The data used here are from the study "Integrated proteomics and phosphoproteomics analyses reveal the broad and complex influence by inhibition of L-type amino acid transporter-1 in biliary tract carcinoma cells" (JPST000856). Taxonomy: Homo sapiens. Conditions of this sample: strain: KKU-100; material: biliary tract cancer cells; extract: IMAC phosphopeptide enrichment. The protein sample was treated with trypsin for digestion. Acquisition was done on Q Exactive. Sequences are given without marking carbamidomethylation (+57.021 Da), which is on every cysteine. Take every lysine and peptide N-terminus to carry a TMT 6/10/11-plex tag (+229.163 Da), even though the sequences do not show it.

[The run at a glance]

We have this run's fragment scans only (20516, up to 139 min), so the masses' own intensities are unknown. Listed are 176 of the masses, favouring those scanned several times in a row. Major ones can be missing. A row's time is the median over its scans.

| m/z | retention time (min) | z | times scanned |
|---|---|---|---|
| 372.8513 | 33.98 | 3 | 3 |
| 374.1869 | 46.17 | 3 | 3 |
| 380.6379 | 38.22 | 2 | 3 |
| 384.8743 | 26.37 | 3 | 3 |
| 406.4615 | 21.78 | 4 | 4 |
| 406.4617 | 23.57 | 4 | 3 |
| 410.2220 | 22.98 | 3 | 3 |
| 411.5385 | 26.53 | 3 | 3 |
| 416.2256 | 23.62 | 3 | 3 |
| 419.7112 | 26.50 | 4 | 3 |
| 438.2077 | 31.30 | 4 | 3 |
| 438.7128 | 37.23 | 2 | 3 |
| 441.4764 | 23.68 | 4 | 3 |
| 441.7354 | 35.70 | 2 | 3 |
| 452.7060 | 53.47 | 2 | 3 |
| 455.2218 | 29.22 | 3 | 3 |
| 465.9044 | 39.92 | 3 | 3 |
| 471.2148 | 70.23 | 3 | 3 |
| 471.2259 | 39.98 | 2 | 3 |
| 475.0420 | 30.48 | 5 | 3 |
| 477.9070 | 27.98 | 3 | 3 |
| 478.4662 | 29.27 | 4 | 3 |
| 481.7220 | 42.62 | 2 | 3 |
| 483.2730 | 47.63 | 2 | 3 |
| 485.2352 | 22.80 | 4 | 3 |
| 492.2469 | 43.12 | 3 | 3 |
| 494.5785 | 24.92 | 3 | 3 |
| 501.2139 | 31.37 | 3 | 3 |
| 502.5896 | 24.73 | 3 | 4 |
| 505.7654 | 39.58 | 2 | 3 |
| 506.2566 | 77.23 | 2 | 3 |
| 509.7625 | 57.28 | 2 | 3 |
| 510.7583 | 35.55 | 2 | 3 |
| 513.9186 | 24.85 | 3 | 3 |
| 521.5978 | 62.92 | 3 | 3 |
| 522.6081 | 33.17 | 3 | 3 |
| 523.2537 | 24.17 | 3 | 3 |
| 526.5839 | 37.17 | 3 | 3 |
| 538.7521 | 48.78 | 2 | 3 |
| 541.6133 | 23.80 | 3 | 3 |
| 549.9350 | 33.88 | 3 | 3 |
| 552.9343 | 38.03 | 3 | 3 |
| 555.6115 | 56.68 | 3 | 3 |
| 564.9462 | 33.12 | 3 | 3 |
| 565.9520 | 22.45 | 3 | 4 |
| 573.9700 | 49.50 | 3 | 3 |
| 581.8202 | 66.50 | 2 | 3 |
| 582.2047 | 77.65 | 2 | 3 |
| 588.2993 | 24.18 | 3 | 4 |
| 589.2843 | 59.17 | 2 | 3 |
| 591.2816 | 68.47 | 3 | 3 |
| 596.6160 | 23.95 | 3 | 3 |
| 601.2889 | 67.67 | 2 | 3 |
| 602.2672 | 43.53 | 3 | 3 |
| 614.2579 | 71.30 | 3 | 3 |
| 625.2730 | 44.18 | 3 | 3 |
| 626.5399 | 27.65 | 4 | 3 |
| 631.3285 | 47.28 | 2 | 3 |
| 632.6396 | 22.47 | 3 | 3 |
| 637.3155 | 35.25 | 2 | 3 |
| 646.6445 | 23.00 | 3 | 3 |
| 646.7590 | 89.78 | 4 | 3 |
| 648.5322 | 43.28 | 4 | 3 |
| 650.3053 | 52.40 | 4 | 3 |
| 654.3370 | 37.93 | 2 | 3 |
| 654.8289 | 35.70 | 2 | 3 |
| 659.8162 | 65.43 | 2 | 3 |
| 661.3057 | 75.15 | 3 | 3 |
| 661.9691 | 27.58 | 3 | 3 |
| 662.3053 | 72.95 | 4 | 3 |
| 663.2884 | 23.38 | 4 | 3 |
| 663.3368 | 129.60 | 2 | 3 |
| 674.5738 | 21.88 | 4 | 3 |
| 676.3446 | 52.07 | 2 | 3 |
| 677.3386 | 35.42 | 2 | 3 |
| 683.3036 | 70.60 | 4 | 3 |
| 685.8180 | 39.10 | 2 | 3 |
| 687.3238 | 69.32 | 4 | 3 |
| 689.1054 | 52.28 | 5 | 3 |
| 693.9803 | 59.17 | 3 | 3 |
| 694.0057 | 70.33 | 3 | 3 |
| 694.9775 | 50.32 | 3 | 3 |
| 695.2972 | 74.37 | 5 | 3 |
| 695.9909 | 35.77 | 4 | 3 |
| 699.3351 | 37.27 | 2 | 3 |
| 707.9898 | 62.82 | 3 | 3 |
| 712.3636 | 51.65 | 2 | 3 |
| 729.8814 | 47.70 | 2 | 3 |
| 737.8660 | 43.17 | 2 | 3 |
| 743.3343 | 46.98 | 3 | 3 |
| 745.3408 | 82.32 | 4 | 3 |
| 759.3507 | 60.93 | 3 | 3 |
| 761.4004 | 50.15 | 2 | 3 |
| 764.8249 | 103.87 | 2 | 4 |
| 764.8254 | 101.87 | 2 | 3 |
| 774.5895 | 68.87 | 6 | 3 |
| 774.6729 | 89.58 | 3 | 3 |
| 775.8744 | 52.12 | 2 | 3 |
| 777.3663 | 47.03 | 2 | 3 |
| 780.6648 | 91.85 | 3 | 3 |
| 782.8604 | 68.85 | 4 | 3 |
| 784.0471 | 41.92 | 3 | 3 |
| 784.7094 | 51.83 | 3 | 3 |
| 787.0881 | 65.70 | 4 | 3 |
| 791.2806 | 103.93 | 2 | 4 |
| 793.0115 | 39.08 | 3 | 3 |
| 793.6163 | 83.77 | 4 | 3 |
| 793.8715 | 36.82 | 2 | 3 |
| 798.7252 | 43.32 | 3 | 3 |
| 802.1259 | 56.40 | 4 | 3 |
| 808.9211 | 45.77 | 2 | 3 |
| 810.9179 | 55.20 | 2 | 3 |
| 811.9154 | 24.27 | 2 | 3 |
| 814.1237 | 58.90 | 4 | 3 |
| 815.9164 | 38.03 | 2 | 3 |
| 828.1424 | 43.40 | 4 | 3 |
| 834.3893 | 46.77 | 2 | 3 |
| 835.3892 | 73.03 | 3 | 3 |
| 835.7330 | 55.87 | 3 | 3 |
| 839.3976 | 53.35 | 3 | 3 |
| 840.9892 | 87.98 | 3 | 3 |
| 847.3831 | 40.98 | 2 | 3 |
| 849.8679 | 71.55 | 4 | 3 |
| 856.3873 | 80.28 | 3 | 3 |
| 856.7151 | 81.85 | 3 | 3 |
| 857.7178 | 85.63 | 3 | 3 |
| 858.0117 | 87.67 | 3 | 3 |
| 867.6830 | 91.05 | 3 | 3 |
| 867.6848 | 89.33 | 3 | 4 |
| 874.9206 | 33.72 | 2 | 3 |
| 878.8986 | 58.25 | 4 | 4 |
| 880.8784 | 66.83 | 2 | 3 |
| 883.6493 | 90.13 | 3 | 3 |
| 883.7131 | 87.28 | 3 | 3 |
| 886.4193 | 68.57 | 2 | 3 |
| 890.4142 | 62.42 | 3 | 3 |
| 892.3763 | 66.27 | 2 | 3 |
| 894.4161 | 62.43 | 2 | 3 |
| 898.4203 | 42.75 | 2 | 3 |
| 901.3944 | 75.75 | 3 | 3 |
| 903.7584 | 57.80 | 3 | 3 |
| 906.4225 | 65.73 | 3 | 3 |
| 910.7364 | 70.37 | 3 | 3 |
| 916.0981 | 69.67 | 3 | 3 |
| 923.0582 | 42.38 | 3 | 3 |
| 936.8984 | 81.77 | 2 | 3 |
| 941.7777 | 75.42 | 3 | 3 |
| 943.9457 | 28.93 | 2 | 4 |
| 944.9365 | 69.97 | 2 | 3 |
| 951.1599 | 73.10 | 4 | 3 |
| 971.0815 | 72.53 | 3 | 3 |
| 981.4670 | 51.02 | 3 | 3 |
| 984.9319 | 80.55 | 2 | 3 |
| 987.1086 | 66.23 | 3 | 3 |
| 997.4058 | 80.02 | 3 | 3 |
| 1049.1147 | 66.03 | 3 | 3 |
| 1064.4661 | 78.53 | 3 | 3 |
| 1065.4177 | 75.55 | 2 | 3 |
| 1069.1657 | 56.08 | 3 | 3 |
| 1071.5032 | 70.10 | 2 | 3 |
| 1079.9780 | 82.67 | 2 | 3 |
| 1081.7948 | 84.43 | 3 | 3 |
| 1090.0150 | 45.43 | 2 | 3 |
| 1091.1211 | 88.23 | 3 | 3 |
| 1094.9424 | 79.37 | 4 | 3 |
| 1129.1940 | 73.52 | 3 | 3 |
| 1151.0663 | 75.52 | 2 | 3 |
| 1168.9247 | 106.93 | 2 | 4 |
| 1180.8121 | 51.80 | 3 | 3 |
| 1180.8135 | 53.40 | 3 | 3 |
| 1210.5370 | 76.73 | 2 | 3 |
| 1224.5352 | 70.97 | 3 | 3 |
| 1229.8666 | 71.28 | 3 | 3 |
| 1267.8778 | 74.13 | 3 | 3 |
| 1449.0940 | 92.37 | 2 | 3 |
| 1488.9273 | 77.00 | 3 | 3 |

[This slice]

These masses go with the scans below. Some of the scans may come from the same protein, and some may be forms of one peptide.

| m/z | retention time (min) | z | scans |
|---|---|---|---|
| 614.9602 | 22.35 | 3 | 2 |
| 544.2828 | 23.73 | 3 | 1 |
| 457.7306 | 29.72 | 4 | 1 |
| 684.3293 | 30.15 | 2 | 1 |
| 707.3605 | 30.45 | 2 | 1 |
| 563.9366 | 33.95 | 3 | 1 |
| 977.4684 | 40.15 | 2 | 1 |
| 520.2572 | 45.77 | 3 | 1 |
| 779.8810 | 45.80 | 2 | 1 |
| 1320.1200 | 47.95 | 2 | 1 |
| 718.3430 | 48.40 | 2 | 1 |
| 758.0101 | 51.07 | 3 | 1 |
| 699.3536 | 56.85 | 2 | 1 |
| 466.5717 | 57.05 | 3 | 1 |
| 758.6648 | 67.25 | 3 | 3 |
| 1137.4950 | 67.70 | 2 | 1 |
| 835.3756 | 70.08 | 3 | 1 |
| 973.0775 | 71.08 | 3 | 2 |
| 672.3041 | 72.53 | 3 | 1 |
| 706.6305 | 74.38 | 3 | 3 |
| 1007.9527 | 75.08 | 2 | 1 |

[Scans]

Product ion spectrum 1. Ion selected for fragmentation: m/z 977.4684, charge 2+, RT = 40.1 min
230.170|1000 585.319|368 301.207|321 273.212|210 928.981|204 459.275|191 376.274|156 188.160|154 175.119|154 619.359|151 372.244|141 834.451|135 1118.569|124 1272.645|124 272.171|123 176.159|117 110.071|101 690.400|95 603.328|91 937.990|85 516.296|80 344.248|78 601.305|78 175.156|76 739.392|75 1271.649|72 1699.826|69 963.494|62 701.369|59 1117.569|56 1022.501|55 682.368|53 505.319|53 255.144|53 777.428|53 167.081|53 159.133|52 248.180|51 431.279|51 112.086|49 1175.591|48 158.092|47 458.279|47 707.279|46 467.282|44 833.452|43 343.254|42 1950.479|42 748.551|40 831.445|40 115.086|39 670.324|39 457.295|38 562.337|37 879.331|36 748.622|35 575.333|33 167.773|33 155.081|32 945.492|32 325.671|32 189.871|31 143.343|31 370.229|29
Peak assignments:
* 376.27 = y1
* 505.32 = y2
* 562.34 = y3
* 619.36 = y4
* 690.40 = y5
* 777.43 = y6
* 834.45 = y7
* 963.49 = y8
* 1117.57 = y10
* 1271.65 = y12
* 301.21 = b1
* 372.24 = b2
* 459.28 = b3
* 516.30 = b4
* 945.49 = y8-H2O
* 585.32 = b5-H3PO4
* 682.37 = b6-H3PO4
* 739.39 = b7-H3PO4
* 1022.50 = b10-H3PO4
* 273.21 = a1
* 344.25 = a2
* 431.28 = a3
* 155.08 = internal PG
* 230.17 = cleaved tag
Best candidate: AASGS(ph)PGPGEGSAGGEK
Confidence: secure
Other contenders: none
Source protein: Transcription intermediary factor 1-beta (TRIM28, Q13263)

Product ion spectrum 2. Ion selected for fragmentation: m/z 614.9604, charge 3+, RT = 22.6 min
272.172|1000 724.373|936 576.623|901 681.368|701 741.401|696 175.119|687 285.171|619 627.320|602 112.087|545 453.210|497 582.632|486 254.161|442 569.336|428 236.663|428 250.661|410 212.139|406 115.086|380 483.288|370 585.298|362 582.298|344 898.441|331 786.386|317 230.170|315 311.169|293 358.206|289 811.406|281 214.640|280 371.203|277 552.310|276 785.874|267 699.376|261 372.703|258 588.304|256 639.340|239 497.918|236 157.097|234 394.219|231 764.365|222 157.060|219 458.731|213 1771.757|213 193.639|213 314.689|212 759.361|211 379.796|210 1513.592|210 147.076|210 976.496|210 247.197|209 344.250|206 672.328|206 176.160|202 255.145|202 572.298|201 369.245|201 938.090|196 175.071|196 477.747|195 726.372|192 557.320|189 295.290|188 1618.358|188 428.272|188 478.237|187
Peak assignments:
* 175.12 = y1
* 272.17 = y2
* 428.27 = y3
* 214.64 = y3(2+)
* 557.32 = y4
* 741.40 = y6
* 371.20 = y6(2+)
* 193.64 = b1(2+)
* 250.66 = b2(2+)
* 254.16 = y2-H2O
* 255.15 = y2-NH3
* 627.32 = y5-NH3
* 724.37 = y6-NH3
* 811.41 = y7-NH3
* 898.44 = y8-NH3
* 483.29 = b2-NH3
* 569.34 = b3-H3PO4
* 285.17 = b3-H3PO4(2+)
* 582.30 = precursor-H3PO4(3+)
* 112.09 = R-NH3 immonium
* 230.17 = cleaved tag
* 582.63 = precursor-H3PO4(3+) M+1
Best candidate: RNS(ph)SSSSSPSERPR
Confidence: probable
Other contenders: RNSS(ph)SSSSPSERPR (outside chance)
Too few site-determining ions to place the modification firmly.
Source protein: Echinoderm microtubule-associated protein-like 3 (EML3, Q32P44)

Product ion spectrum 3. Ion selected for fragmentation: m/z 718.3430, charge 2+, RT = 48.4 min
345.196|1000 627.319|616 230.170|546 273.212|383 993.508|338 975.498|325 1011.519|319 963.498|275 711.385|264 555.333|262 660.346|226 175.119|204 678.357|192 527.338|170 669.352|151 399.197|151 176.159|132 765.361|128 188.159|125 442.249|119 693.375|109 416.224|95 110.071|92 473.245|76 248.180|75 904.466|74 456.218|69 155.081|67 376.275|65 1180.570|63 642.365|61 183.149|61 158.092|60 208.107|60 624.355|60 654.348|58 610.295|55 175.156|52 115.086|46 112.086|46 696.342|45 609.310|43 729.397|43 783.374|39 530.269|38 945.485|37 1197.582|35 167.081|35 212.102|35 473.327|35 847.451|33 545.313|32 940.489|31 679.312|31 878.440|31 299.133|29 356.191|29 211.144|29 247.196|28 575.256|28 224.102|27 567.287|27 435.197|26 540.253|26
Peak assignments:
* 175.12 = y1
* 416.22 = y4
* 473.25 = y5
* 530.27 = y6
* 627.32 = y7
* 345.20 = b1
* 442.25 = b2
* 555.33 = b3
* 642.37 = b4
* 158.09 = y1-NH3
* 399.20 = y4-NH3
* 456.22 = y5-NH3
* 609.31 = y7-H2O
* 610.30 = y7-NH3
* 696.34 = y8-H3PO4
* 783.37 = y9-H3PO4
* 993.51 = y11-H3PO4
* 624.36 = b4-H2O
* 711.39 = b5-H3PO4
* 527.34 = a3
* 669.35 = precursor-H3PO4(2+)
* 155.08 = internal PG
* 183.15 = internal PL-CO
* 211.14 = internal PL
* 212.10 = internal PGG
* 299.13 = internal GPGS
* 112.09 = R-NH3 immonium
* 230.17 = cleaved tag
Best candidate: DPLSS(ph)PGGPGSR
Confidence: secure
Other contenders: none
Source protein: Echinoderm microtubule-associated protein-like 3 (EML3, Q32P44)

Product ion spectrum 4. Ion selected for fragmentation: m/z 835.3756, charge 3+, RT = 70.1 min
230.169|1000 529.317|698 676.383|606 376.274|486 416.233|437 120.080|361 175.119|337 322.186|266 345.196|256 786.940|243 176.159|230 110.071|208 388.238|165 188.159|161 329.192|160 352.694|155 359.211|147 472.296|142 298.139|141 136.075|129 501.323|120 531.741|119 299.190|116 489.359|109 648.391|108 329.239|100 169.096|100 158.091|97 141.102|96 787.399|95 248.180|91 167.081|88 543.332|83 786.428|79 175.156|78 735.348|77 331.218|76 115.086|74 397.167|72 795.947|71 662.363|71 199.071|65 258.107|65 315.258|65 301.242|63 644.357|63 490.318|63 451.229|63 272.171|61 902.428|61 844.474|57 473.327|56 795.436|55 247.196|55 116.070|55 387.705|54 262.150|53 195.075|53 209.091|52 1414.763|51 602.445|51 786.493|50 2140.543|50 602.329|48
Peak assignments:
* 175.12 = y1
* 322.19 = y2
* 451.23 = y3
* 352.69 = y5(2+)
* 345.20 = b1
* 416.23 = b2
* 529.32 = b3
* 676.38 = b4
* 844.47 = b6
* 158.09 = y1-NH3
* 531.74 = y8-H3PO4(2+)
* 388.24 = a2
* 501.32 = a3
* 648.39 = a4
* 258.11 = internal AEG
* 298.14 = internal PAE
* 120.08 = F immonium
* 230.17 = cleaved tag
Best candidate: DALFPAEGGAADCES(ph)PREFR
Confidence: secure
Other contenders: none
Source protein: WASP homolog-associated protein with actin, membranes and microtubules (WHAMM, Q8TF30)

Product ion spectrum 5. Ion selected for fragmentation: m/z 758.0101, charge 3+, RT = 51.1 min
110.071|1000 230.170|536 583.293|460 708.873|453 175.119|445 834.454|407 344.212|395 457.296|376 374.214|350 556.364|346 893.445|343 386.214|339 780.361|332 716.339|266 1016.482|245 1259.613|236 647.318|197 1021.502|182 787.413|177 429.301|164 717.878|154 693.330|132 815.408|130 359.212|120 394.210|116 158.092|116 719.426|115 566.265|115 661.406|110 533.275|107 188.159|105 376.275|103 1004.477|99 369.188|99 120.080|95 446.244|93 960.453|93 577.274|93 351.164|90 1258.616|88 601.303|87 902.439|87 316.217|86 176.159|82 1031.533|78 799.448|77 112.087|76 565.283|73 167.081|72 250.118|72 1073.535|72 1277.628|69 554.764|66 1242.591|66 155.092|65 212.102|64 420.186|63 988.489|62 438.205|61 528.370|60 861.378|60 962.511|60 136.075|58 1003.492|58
Peak assignments:
* 175.12 = y1
* 374.21 = y3
* 693.33 = y6
* 780.36 = y7
* 893.45 = y8
* 1021.50 = y9
* 359.21 = b1
* 446.24 = b2
* 533.28 = b3
* 647.32 = b4
* 158.09 = y1-NH3
* 1003.49 = y9-H2O
* 1004.48 = y9-NH3
* 861.38 = y15-H2O(2+)
* 716.34 = b5-H3PO4
* 815.41 = b6-H3PO4
* 902.44 = b7-H3PO4
* 1016.48 = b8-H3PO4
* 577.27 = b9-H3PO4(2+)
* 438.21 = internal VSNH
* 110.07 = H immonium
* 112.09 = R-NH3 immonium
* 120.08 = F immonium
* 230.17 = cleaved tag
Best candidate: ESSNS(ph)VSNHQLSGFDQAR
Confidence: probable
Other contenders: ESSNSVS(ph)NHQLSGFDQAR (outside chance)
Too few site-determining ions to place the modification firmly.
Source protein: HBS1-like protein (HBS1L, Q9Y450)

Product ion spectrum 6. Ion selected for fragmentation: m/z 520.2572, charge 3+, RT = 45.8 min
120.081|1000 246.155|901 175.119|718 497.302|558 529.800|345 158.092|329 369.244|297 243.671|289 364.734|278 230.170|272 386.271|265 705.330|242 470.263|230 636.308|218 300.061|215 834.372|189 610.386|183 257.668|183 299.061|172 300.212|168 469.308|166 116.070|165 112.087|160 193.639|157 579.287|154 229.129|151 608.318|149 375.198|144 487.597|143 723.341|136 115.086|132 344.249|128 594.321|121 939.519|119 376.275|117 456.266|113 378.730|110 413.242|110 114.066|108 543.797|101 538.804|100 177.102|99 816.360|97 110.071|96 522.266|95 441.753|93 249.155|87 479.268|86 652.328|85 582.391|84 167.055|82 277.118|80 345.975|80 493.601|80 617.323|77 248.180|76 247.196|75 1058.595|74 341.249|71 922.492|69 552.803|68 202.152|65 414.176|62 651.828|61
Peak assignments:
* 175.12 = y1
* 246.16 = y2
* 375.20 = y3
* 522.27 = y4
* 579.29 = y5
* 636.31 = y6
* 386.27 = b1
* 193.64 = b1(2+)
* 257.67 = b2(2+)
* 378.73 = b4(2+)
* 158.09 = y1-NH3
* 229.13 = y2-NH3
* 705.33 = y7-H3PO4
* 834.37 = y8-H3PO4
* 497.30 = b2-NH3
* 249.16 = b2-NH3(2+)
* 610.39 = b3-NH3
* 413.24 = b5-H3PO4(2+)
* 441.75 = b6-H3PO4(2+)
* 939.52 = b7-H3PO4
* 470.26 = b7-H3PO4(2+)
* 543.80 = b8-H3PO4(2+)
* 608.32 = b9-H3PO4(2+)
* 487.60 = precursor-H3PO4(3+)
* 277.12 = internal FE
* 112.09 = R-NH3 immonium
* 120.08 = F immonium
* 230.17 = cleaved tag
Best candidate: RQLES(ph)GGFEAR
Confidence: secure
Other contenders: none
Source protein: Exocyst complex component 8 (EXOC8, Q8IYI6)

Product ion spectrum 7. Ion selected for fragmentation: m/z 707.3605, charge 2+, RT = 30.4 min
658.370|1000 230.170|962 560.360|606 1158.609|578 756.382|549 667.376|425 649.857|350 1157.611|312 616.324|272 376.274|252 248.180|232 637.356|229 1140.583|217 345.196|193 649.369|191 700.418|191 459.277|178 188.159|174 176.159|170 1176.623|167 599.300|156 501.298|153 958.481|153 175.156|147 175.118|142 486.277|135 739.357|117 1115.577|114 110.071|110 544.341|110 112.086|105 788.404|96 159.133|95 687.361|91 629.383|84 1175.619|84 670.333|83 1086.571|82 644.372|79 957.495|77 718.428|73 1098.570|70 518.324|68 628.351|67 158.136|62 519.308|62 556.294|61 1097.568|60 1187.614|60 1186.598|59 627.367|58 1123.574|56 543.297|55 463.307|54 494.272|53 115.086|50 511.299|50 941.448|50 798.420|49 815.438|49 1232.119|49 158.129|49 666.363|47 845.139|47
Peak assignments:
* 376.27 = y1
* 463.31 = y2
* 560.36 = y3
* 345.20 = b1
* 501.30 = b2
* 616.32 = b3
* 687.36 = b4
* 629.38 = y4-H3PO4
* 700.42 = y5-H3PO4
* 815.44 = y6-H3PO4
* 486.28 = y7-H3PO4(2+)
* 599.30 = b3-NH3
* 670.33 = b4-NH3
* 756.38 = b5-H3PO4
* 658.37 = precursor-H3PO4(2+)
* 112.09 = R-NH3 immonium
* 230.17 = cleaved tag
Best candidate: DRDAS(ph)PSK
Confidence: secure
Other contenders: none
Source protein: Probable ATP-dependent RNA helicase DDX23 (DDX23, Q9BUQ8)

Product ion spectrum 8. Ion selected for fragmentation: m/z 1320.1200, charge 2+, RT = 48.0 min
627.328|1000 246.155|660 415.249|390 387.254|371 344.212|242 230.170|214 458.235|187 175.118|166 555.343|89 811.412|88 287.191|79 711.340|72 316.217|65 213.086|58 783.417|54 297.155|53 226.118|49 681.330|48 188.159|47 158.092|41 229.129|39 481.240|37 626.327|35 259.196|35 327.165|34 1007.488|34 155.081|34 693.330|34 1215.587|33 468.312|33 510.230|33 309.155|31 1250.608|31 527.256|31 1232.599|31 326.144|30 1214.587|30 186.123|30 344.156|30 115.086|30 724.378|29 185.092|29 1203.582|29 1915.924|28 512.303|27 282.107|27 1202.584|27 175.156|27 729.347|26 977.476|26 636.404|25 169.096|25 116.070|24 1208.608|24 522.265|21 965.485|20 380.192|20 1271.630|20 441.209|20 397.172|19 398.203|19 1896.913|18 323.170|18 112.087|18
Peak assignments:
* 175.12 = y1
* 246.16 = y2
* 458.24 = y4
* 729.35 = y7
* 1250.61 = y13
* 287.19 = b1
* 344.21 = b2
* 415.25 = b3
* 512.30 = b4
* 627.33 = b5
* 724.38 = b6
* 811.41 = b7
* 965.49 = b9
* 1208.61 = b12
* 158.09 = y1-NH3
* 229.13 = y2-NH3
* 344.16 = y3-NH3
* 441.21 = y4-NH3
* 527.26 = y5-H2O
* 711.34 = y7-H2O
* 1007.49 = y10-H2O
* 1232.60 = y13-H2O
* 259.20 = a1
* 316.22 = a2
* 387.25 = a3
* 783.42 = a7
* 155.08 = internal PG
* 169.10 = internal AP
* 185.09 = internal PS
* 213.09 = internal PD
* 226.12 = internal QP
* 297.16 = internal PAQ
* 323.17 = internal PGAP
* 327.17 = internal PGAT
* 397.17 = internal PDPS
* 398.20 = internal PGATA
* 481.24 = internal PAQPS
* 522.27 = internal PGAPAQ
* 112.09 = R-NH3 immonium
* 230.17 = cleaved tag
Best candidate: GGAPDPSPGATAT(ph)PGAPAQPSSPDAR
Confidence: uncertain
Other contenders: GGAPDPSPGATATPGAPAQPSS(ph)PDAR (outside chance)
Too few site-determining ions to place the modification firmly.
Source protein: Zinc finger and BTB domain-containing protein 7A (ZBTB7A, O95365)

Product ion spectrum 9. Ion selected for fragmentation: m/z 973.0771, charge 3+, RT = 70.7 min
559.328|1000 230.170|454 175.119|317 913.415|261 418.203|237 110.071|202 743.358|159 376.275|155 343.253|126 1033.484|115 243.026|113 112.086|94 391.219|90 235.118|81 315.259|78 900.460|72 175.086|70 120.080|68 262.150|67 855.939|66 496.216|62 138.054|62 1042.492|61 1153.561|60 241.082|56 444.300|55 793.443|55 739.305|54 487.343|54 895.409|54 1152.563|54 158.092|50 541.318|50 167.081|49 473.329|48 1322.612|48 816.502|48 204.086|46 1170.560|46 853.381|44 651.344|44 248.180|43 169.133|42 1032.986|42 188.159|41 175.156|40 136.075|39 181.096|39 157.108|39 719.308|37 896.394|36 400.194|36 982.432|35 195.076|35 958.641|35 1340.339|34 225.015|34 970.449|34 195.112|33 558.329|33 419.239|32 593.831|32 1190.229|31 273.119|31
Peak assignments:
* 175.12 = y1
* 418.20 = y3
* 719.31 = y5
* 913.42 = y7
* 343.25 = b1
* 444.30 = b2
* 559.33 = b3
* 793.44 = b5
* 157.11 = y1-H2O
* 158.09 = y1-NH3
* 273.12 = y2-NH3
* 400.19 = y3-H2O
* 895.41 = y7-H2O
* 896.39 = y7-NH3
* 982.43 = y8-H3PO4
* 541.32 = b3-H2O
* 593.83 = b9-H3PO4(2+)
* 651.34 = b10-H3PO4(2+)
* 315.26 = a1
* 195.11 = internal PP
* 235.12 = internal PH
* 391.22 = internal PHR
* 496.22 = internal PPWD
* 739.31 = internal PPWDQD
* 110.07 = H immonium
* 112.09 = R-NH3 immonium
* 230.17 = cleaved tag
Best candidate: LTDPHRAPS(ph)DTGS(ph)LS(ph)PPWDQDR
Confidence: uncertain
Other contenders: LTDPHRAPS(ph)DT(ph)GSLS(ph)PPWDQDR (outside chance)
Too few site-determining ions to place the modification firmly.
Source protein: Melanoma inhibitory activity protein 2 (MIA2, Q96PC5)

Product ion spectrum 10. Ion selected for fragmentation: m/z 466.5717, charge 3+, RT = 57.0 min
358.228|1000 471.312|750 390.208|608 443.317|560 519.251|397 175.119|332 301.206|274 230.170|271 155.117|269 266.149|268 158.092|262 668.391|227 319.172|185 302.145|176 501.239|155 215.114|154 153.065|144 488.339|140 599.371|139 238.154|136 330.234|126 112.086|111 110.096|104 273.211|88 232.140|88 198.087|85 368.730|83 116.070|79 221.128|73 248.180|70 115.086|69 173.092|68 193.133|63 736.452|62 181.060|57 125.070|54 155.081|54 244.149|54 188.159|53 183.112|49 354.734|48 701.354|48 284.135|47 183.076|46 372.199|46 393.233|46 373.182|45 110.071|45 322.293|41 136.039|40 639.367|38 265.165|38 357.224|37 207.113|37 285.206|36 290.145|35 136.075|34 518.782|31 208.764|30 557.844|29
Peak assignments:
* 175.12 = y1
* 232.14 = y2
* 319.17 = y3
* 390.21 = y4
* 519.25 = y5
* 301.21 = b1
* 358.23 = b2
* 471.31 = b3
* 599.37 = b4
* 158.09 = y1-NH3
* 215.11 = y2-NH3
* 302.15 = y3-NH3
* 372.20 = y4-H2O
* 373.18 = y4-NH3
* 501.24 = y5-H2O
* 701.35 = y7-H3PO4
* 668.39 = b5-H3PO4
* 273.21 = a1
* 330.23 = a2
* 443.32 = a3
* 112.09 = R-NH3 immonium
* 230.17 = cleaved tag
Best candidate: AGLQS(ph)LEASGR
Confidence: secure
Other contenders: none
Source protein: Target of Myb1 membrane trafficking protein (TOM1, O60784)

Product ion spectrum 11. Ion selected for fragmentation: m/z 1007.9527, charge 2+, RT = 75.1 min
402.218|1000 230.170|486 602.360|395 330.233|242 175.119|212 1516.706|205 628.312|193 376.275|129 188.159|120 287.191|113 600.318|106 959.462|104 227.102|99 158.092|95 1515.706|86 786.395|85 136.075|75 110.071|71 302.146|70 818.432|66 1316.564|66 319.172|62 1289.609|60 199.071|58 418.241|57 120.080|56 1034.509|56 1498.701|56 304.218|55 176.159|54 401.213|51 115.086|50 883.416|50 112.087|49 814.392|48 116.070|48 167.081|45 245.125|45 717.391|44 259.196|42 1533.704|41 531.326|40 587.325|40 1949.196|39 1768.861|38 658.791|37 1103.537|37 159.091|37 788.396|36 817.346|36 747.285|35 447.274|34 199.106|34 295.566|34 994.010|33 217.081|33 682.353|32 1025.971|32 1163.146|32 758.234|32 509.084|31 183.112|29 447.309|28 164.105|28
Peak assignments:
* 175.12 = y1
* 319.17 = y3
* 418.24 = y4
* 531.33 = y5
* 602.36 = y6
* 717.39 = y7
* 818.43 = y8
* 1034.51 = y10
* 287.19 = b1
* 402.22 = b2
* 628.31 = b4
* 814.39 = b5
* 158.09 = y1-NH3
* 245.13 = y2-NH3
* 302.15 = y3-NH3
* 401.21 = y4-NH3
* 1103.54 = y11-H3PO4
* 1289.61 = y12-H3PO4
* 1515.71 = y14-H3PO4
* 883.42 = b6-H3PO4
* 259.20 = a1
* 600.32 = a4
* 786.40 = a5
* 199.07 = internal SE-H2O
* 199.11 = internal PE-CO
* 217.08 = internal SE
* 227.10 = internal PE
* 112.09 = R-NH3 immonium
* 159.09 = W immonium
* 230.17 = cleaved tag
Best candidate: GDPEWS(ph)SETDALVGSR
Confidence: secure
Other contenders: none
Source protein: Transmembrane protein 179B (TMEM179B, Q7Z7N9)

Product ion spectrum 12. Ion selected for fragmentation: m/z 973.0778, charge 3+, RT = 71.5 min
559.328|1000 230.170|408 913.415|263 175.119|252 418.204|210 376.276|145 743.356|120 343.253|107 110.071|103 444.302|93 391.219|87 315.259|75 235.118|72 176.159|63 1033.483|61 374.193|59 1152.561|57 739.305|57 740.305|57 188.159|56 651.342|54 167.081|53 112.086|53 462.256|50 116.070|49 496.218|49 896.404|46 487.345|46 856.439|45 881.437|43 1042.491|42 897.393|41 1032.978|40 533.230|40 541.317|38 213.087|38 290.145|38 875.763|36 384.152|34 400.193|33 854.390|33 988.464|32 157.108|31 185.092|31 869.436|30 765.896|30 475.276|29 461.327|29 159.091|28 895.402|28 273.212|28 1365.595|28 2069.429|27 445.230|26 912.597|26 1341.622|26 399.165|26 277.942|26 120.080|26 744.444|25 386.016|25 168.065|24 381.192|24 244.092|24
Peak assignments:
* 175.12 = y1
* 290.15 = y2
* 418.20 = y3
* 533.23 = y4
* 913.42 = y7
* 343.25 = b1
* 444.30 = b2
* 559.33 = b3
* 475.28 = b6(2+)
* 157.11 = y1-H2O
* 400.19 = y3-H2O
* 895.40 = y7-H2O
* 541.32 = b3-H2O
* 651.34 = b10-H3PO4(2+)
* 315.26 = a1
* 185.09 = internal DP-CO
* 213.09 = internal DP
* 235.12 = internal PH
* 244.09 = internal DQ
* 381.19 = internal PPW
* 391.22 = internal PHR
* 399.17 = internal PWD
* 462.26 = internal PHRA
* 496.22 = internal PPWD
* 739.31 = internal PPWDQD
* 110.07 = H immonium
* 112.09 = R-NH3 immonium
* 159.09 = W immonium
* 230.17 = cleaved tag
Best candidate: LTDPHRAPS(ph)DTGS(ph)LS(ph)PPWDQDR
Confidence: uncertain
Other contenders: LTDPHRAPS(ph)DT(ph)GSLS(ph)PPWDQDR (outside chance)
Too few site-determining ions to place the modification firmly.
Source protein: Melanoma inhibitory activity protein 2 (MIA2, Q96PC5)

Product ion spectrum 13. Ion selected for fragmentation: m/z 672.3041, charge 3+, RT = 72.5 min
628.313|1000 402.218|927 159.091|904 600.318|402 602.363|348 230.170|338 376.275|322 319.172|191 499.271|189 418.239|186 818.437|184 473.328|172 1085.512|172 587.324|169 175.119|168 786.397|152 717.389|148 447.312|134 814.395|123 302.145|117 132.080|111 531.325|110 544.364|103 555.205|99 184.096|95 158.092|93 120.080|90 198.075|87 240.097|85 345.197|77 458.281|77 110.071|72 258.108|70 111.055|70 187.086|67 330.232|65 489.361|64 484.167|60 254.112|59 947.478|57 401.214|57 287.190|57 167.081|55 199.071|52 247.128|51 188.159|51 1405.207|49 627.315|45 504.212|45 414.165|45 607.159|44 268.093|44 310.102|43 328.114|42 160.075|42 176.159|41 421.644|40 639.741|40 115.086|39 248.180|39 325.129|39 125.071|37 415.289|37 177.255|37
The same neutral mass as scan 11, in a different charge state, but 3 min earlier. A modification may sit on another residue here, which would move the fragments between the two sites. The peaks in common include scan 11's b5, y1, y3, y4, y5, y6, y7 and y8.
Peak assignments:
* 175.12 = y1
* 319.17 = y3
* 418.24 = y4
* 531.33 = y5
* 602.36 = y6
* 717.39 = y7
* 818.44 = y8
* 947.48 = y9
* 287.19 = b1
* 402.22 = b2
* 499.27 = b3
* 628.31 = b4
* 814.40 = b5
* 158.09 = y1-NH3
* 302.15 = y3-NH3
* 401.21 = y4-NH3
* 600.32 = a4
* 786.40 = a5
* 159.09 = W immonium
* 230.17 = cleaved tag
Best candidate: GDPEWSS(ph)ETDALVGSR
Confidence: uncertain
Other contenders: GDPEWS(ph)SETDALVGSR (outside chance)
Too few site-determining ions to place the modification firmly.
Source protein: Transmembrane protein 179B (TMEM179B, Q7Z7N9)

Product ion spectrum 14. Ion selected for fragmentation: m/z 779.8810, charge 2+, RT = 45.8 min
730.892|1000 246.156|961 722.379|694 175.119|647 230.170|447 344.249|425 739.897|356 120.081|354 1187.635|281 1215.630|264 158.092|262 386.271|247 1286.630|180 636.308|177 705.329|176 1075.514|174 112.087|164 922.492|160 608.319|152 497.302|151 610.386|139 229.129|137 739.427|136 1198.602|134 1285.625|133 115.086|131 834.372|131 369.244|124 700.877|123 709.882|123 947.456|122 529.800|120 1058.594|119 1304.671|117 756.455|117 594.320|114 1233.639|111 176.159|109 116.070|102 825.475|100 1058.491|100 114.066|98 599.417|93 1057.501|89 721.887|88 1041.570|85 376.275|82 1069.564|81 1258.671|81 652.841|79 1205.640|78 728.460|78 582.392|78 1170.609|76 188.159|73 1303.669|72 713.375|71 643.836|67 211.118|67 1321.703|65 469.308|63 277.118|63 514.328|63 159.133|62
The same neutral mass as scan 6, in a different charge state and at about the same time. Shared peaks include scan 6's b1, y1, y2 and y6.
Peak assignments:
* 175.12 = y1
* 246.16 = y2
* 636.31 = y6
* 386.27 = b1
* 514.33 = b2
* 756.46 = b4
* 158.09 = y1-NH3
* 229.13 = y2-NH3
* 705.33 = y7-H3PO4
* 834.37 = y8-H3PO4
* 947.46 = y9-H3PO4
* 1075.51 = y10-H3PO4
* 497.30 = b2-NH3
* 610.39 = b3-NH3
* 739.43 = b4-NH3
* 825.48 = b5-H3PO4
* 1215.63 = b9-H3PO4
* 608.32 = b9-H3PO4(2+)
* 643.84 = b10-H3PO4(2+)
* 599.42 = a3
* 728.46 = a4
* 730.89 = precursor-H3PO4(2+)
* 277.12 = internal FE
* 112.09 = R-NH3 immonium
* 120.08 = F immonium
* 230.17 = cleaved tag
Best candidate: RQLES(ph)GGFEAR
Confidence: secure
Other contenders: none
Source protein: Exocyst complex component 8 (EXOC8, Q8IYI6)

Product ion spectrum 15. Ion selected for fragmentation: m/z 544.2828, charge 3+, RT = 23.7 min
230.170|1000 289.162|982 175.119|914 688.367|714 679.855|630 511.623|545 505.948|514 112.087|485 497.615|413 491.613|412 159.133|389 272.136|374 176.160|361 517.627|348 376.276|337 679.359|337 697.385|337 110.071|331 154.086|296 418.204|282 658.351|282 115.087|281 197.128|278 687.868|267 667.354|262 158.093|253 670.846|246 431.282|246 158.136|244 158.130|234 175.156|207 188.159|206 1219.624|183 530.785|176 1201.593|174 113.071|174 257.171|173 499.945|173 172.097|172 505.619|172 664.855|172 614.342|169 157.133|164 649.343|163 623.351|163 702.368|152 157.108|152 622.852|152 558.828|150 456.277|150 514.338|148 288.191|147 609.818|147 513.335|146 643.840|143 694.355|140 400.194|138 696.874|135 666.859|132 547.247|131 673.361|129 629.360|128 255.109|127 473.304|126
Peak assignments:
* 175.12 = y1
* 289.16 = y2
* 418.20 = y3
* 547.25 = y4
* 473.30 = b2
* 157.11 = y1-H2O
* 158.09 = y1-NH3
* 272.14 = y2-NH3
* 400.19 = y3-H2O
* 530.79 = y7-H3PO4(2+)
* 456.28 = b2-NH3
* 629.36 = b4-H3PO4
* 622.85 = b7-H3PO4(2+)
* 511.62 = precursor-H3PO4(3+)
* 112.09 = R-NH3 immonium
* 230.17 = cleaved tag
* 623.35 = b7-H3PO4(2+) M+1
Best candidate: SRSS(ph)KEENR
Confidence: uncertain
Other contenders: SRS(ph)SKEENR (outside chance)
Too few site-determining ions to place the modification firmly.
Source protein: LRP chaperone MESD (MESD, Q14696)

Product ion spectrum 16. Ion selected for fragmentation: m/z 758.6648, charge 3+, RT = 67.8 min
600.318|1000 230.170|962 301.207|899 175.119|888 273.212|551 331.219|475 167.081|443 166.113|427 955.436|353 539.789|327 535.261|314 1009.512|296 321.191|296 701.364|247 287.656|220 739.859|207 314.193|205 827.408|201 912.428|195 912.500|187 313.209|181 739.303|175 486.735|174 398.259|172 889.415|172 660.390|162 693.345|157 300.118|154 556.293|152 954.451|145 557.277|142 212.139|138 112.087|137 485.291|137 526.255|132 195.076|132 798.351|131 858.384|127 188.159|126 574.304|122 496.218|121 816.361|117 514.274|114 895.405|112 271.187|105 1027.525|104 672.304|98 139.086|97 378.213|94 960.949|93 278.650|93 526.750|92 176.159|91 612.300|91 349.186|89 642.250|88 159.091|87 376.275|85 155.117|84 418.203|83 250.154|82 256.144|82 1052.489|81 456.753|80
Peak assignments:
* 175.12 = y1
* 331.22 = y2
* 166.11 = y2(2+)
* 574.30 = y4
* 287.66 = y4(2+)
* 486.74 = y7(2+)
* 535.26 = y8(2+)
* 301.21 = b1
* 398.26 = b2
* 485.29 = b3
* 600.32 = b4
* 701.36 = b5
* 313.21 = y2-H2O
* 314.19 = y2-NH3
* 556.29 = y4-H2O
* 557.28 = y4-NH3
* 278.65 = y4-H2O(2+)
* 672.30 = y5-NH3
* 858.38 = y6-NH3
* 954.45 = y7-H2O
* 955.44 = y7-NH3
* 1052.49 = y8-NH3
* 526.26 = y8-H2O(2+)
* 526.75 = y8-NH3(2+)
* 827.41 = b7-H3PO4
* 273.21 = a1
* 300.12 = internal PSD
* 496.22 = internal PPWD
* 642.25 = internal PWDQD
* 739.30 = internal PPWDQD
* 798.35 = internal PWDQDR
* 112.09 = R-NH3 immonium
* 159.09 = W immonium
* 230.17 = cleaved tag
Best candidate: APSDTGS(ph)LS(ph)PPWDQDRR
Confidence: probable
Other contenders: none
Source protein: Melanoma inhibitory activity protein 2 (MIA2, Q96PC5)

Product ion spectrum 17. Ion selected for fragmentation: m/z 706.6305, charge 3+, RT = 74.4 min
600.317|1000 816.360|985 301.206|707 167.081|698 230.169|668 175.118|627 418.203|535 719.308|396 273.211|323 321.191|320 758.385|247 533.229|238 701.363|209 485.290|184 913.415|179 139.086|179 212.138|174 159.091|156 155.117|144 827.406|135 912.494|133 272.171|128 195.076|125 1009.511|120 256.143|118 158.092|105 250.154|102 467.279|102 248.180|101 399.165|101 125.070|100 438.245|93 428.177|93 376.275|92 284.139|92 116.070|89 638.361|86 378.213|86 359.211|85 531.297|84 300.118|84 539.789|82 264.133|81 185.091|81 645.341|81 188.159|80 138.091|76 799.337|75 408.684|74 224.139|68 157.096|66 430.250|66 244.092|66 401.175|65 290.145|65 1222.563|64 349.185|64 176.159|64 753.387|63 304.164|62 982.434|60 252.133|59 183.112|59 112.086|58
Against scan 16, the neutral mass is about 156.10 Da lighter. Recurring here: that scan's b1, b3, b4, b5 and y1. Shifted by that mass, divided by the ion's charge: that scan's y4 to 418.20 (y3 here), y7(2+) to 408.68 (y6(2+) here).
Peak assignments:
* 175.12 = y1
* 290.15 = y2
* 418.20 = y3
* 533.23 = y4
* 719.31 = y5
* 816.36 = y6
* 408.68 = y6(2+)
* 913.42 = y7
* 301.21 = b1
* 485.29 = b3
* 600.32 = b4
* 701.36 = b5
* 758.39 = b6
* 158.09 = y1-NH3
* 401.18 = y3-NH3
* 799.34 = y6-NH3
* 982.43 = y8-H3PO4
* 467.28 = b3-H2O
* 827.41 = b7-H3PO4
* 273.21 = a1
* 157.10 = internal PS-CO
* 167.08 = internal PS-H2O
* 185.09 = internal PS
* 244.09 = internal DQ
* 256.14 = internal PW-CO
* 284.14 = internal PW
* 300.12 = internal PSD
* 399.17 = internal PWD
* 112.09 = R-NH3 immonium
* 159.09 = W immonium
* 230.17 = cleaved tag
Best candidate: APSDTGS(ph)LS(ph)PPWDQDR
Confidence: secure
Other contenders: none
Source protein: Melanoma inhibitory activity protein 2 (MIA2, Q96PC5)

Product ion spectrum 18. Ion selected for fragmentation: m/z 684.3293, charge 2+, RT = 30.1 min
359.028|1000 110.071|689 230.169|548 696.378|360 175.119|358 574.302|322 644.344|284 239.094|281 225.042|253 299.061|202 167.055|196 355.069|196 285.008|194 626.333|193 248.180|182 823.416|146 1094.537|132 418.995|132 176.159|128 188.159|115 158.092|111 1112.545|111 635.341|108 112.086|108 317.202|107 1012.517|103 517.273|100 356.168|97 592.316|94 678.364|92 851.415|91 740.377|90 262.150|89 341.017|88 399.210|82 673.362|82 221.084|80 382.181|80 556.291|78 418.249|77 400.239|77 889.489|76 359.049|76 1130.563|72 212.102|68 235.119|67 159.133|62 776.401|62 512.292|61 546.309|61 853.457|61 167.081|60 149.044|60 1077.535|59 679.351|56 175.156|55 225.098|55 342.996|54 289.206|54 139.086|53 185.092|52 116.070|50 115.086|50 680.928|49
Peak assignments:
* 175.12 = y1
* 262.15 = y2
* 399.21 = y3
* 512.29 = y4
* 696.38 = y6
* 317.20 = b1
* 418.25 = b2
* 158.09 = y1-NH3
* 382.18 = y3-NH3
* 678.36 = y6-H2O
* 679.35 = y6-NH3
* 400.24 = b2-H2O
* 574.30 = b4-H3PO4
* 289.21 = a1
* 635.34 = precursor-H3PO4(2+)
* 110.07 = H immonium
* 112.09 = R-NH3 immonium
* 230.17 = cleaved tag
Best candidate: STSS(ph)PSLHSR
Confidence: probable
Other contenders: STS(ph)SPSLHSR (outside chance)
Too few site-determining ions to place the modification firmly.
Source protein: Anaphase-promoting complex subunit 1 (ANAPC1, Q9H1A4)

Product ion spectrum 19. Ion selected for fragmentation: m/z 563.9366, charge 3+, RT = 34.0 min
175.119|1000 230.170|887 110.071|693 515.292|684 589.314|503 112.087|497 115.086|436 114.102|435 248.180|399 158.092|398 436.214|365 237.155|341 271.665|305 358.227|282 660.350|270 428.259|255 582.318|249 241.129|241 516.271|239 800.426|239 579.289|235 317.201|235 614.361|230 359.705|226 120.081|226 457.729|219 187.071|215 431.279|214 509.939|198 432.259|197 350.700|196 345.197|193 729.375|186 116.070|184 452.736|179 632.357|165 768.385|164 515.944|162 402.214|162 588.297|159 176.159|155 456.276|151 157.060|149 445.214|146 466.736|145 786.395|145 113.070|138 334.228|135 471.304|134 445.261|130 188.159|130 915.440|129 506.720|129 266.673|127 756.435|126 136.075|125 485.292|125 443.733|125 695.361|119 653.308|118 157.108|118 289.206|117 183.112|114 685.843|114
Peak assignments:
* 175.12 = y1
* 317.20 = b1
* 237.16 = b2(2+)
* 402.21 = b6(2+)
* 466.74 = b7(2+)
* 516.27 = b8(2+)
* 157.11 = y1-H2O
* 158.09 = y1-NH3
* 428.26 = y4-CH4SO
* 660.35 = y6-H3PO4
* 456.28 = b2-NH3
* 271.67 = b3-H2O(2+)
* 729.38 = b5-NH3
* 786.40 = b6-NH3
* 915.44 = b7-NH3
* 457.73 = b7-H2O(2+)
* 579.29 = b10-H3PO4(2+)
* 289.21 = a1
* 112.09 = R-NH3 immonium
* 230.17 = cleaved tag
Best candidate: SRSGEGEVS(ph)GLM(ox)R
Confidence: probable
Other contenders: none
Source protein: Transcription intermediary factor 1-beta (TRIM28, Q13263)

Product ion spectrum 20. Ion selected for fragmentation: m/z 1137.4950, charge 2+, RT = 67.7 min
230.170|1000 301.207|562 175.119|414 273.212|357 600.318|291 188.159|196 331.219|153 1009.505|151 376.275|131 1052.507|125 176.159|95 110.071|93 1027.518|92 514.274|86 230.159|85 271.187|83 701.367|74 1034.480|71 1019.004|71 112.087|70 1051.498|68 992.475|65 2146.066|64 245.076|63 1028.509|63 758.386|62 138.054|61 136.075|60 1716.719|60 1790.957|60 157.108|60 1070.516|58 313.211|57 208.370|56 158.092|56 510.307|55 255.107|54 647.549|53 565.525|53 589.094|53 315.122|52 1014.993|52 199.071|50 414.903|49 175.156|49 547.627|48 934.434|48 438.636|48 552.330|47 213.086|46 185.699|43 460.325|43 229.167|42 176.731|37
Same neutral mass as scan 16, in a different charge state and at about the same time. Shared peaks include scan 16's b1, b4, b5, y1 and y2.
Peak assignments:
* 175.12 = y1
* 331.22 = y2
* 301.21 = b1
* 600.32 = b4
* 701.37 = b5
* 758.39 = b6
* 157.11 = y1-H2O
* 158.09 = y1-NH3
* 313.21 = y2-H2O
* 1051.50 = y8-H2O
* 273.21 = a1
* 112.09 = R-NH3 immonium
* 230.17 = cleaved tag
Best candidate: APSDTGS(ph)LS(ph)PPWDQDRR
Confidence: probable
Other contenders: none
Source protein: Melanoma inhibitory activity protein 2 (MIA2, Q96PC5)

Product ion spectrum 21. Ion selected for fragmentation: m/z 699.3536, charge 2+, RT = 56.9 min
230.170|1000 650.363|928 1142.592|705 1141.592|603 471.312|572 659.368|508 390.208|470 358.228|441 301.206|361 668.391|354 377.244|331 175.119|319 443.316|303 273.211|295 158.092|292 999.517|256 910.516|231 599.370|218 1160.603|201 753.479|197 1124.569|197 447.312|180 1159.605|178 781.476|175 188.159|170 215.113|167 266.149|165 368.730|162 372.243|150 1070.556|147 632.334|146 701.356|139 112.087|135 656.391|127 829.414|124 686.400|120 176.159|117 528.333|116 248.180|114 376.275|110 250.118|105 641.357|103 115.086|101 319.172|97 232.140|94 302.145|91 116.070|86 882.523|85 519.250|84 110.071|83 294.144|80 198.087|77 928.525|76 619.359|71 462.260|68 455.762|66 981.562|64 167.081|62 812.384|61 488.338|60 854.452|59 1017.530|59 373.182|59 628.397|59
The same neutral mass as scan 10, at another charge and at about the same time. The peaks in common include scan 10's b2, b3, b4, y1, y2, y3, y4 and y5.
Peak assignments:
* 175.12 = y1
* 232.14 = y2
* 319.17 = y3
* 390.21 = y4
* 519.25 = y5
* 632.33 = y6
* 301.21 = b1
* 358.23 = b2
* 471.31 = b3
* 599.37 = b4
* 158.09 = y1-NH3
* 215.11 = y2-NH3
* 302.15 = y3-NH3
* 373.18 = y4-NH3
* 701.36 = y7-H3PO4
* 829.41 = y8-H3PO4
* 999.52 = y10-H3PO4
* 668.39 = b5-H3PO4
* 781.48 = b6-H3PO4
* 910.52 = b7-H3PO4
* 981.56 = b8-H3PO4
* 273.21 = a1
* 443.32 = a3
* 650.36 = precursor-H3PO4(2+)
* 112.09 = R-NH3 immonium
* 230.17 = cleaved tag
Best candidate: AGLQS(ph)LEASGR
Confidence: secure
Other contenders: none
Source protein: Target of Myb1 membrane trafficking protein (TOM1, O60784)

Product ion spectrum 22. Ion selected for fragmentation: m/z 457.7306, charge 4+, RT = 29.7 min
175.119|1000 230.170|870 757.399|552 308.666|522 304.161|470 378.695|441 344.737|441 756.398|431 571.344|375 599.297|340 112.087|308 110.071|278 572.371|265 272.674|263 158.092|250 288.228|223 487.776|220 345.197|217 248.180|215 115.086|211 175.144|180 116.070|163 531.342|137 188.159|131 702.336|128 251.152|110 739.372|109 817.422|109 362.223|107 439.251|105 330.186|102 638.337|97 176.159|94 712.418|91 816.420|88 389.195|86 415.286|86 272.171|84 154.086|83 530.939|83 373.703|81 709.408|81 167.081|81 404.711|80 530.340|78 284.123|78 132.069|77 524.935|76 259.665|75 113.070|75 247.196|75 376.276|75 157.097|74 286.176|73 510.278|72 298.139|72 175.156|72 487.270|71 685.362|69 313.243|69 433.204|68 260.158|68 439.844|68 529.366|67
Peak assignments:
* 175.12 = y1
* 304.16 = y2
* 433.20 = y3
* 439.25 = y5(2+)
* 487.78 = y6(2+)
* 345.20 = b1
* 251.15 = b2(2+)
* 308.67 = b3(2+)
* 158.09 = y1-NH3
* 599.30 = b3-NH3
* 378.70 = b5-H3PO4(2+)
* 112.09 = R-NH3 immonium
* 230.17 = cleaved tag
Best candidate: DRDAS(ph)PSKEER
Confidence: secure
Other contenders: none
Source protein: Probable ATP-dependent RNA helicase DDX23 (DDX23, Q9BUQ8)

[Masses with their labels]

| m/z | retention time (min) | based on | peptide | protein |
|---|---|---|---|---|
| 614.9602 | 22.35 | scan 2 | RNS(ph)SSSSSPSERPR (site uncertain) | EML3 |
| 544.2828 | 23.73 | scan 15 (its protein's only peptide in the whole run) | SRSS(ph)KEENR (site uncertain) | MESD (rests on one peptide) |
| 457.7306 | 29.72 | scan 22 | DRDAS(ph)PSKEER | DDX23 |
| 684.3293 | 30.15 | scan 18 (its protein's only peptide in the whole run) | STSS(ph)PSLHSR (site uncertain) | ANAPC1 (rests on one peptide) |
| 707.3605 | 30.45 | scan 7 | DRDAS(ph)PSK | DDX23 |
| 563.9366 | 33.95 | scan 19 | SRSGEGEVS(ph)GLM(ox)R | TRIM28 |
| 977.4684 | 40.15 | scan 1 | AASGS(ph)PGPGEGSAGGEK | TRIM28 |
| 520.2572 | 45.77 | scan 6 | RQLES(ph)GGFEAR | EXOC8 |
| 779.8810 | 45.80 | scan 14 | RQLES(ph)GGFEAR | EXOC8 |
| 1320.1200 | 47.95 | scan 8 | GGAPDPSPGATAT(ph)PGAPAQPSSPDAR (site uncertain) | ZBTB7A |
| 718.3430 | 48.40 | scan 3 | DPLSS(ph)PGGPGSR | EML3 |
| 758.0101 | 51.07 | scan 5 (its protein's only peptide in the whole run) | ESSNS(ph)VSNHQLSGFDQAR (site uncertain) | HBS1L (rests on one peptide) |
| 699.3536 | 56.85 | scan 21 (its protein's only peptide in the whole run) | AGLQS(ph)LEASGR | TOM1 (rests on one peptide) |
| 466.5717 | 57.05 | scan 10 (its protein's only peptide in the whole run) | AGLQS(ph)LEASGR | TOM1 (rests on one peptide) |
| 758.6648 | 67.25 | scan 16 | APSDTGS(ph)LS(ph)PPWDQDRR | MIA2 |
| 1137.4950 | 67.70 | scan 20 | APSDTGS(ph)LS(ph)PPWDQDRR | MIA2 |
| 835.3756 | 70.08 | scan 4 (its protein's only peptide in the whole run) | DALFPAEGGAADCES(ph)PREFR | WHAMM (rests on one peptide) |
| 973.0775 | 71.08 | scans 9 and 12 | LTDPHRAPS(ph)DTGS(ph)LS(ph)PPWDQDR (site uncertain) | MIA2 |
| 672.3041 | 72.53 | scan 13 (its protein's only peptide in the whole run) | GDPEWSS(ph)ETDALVGSR (site uncertain) | TMEM179B (rests on one peptide) |
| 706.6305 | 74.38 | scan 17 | APSDTGS(ph)LS(ph)PPWDQDR | MIA2 |
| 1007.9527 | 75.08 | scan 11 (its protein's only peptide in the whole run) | GDPEWS(ph)SETDALVGSR | TMEM179B (rests on one peptide) |

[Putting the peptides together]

- Scans 1 and 19: 2 peptides of Transcription intermediary factor 1-beta (TRIM28, Q13263). These scans cover residues 15-31 and 471-483 of its 835 residues.
- Scans 2 and 3: 2 peptides of Echinoderm microtubule-associated protein-like 3 (EML3, Q32P44). These scans cover residues 154-167 and 194-205 of its 896 residues.
- Scans 7 and 22: 2 peptides of Probable ATP-dependent RNA helicase DDX23 (DDX23, Q9BUQ8). These scans cover residues 10-20 of its 820 residues.
- Scans 9, 12, 16, 17 and 20: 3 peptides of Melanoma inhibitory activity protein 2 (MIA2, Q96PC5). These scans cover residues 1190-1212 of its 1412 residues.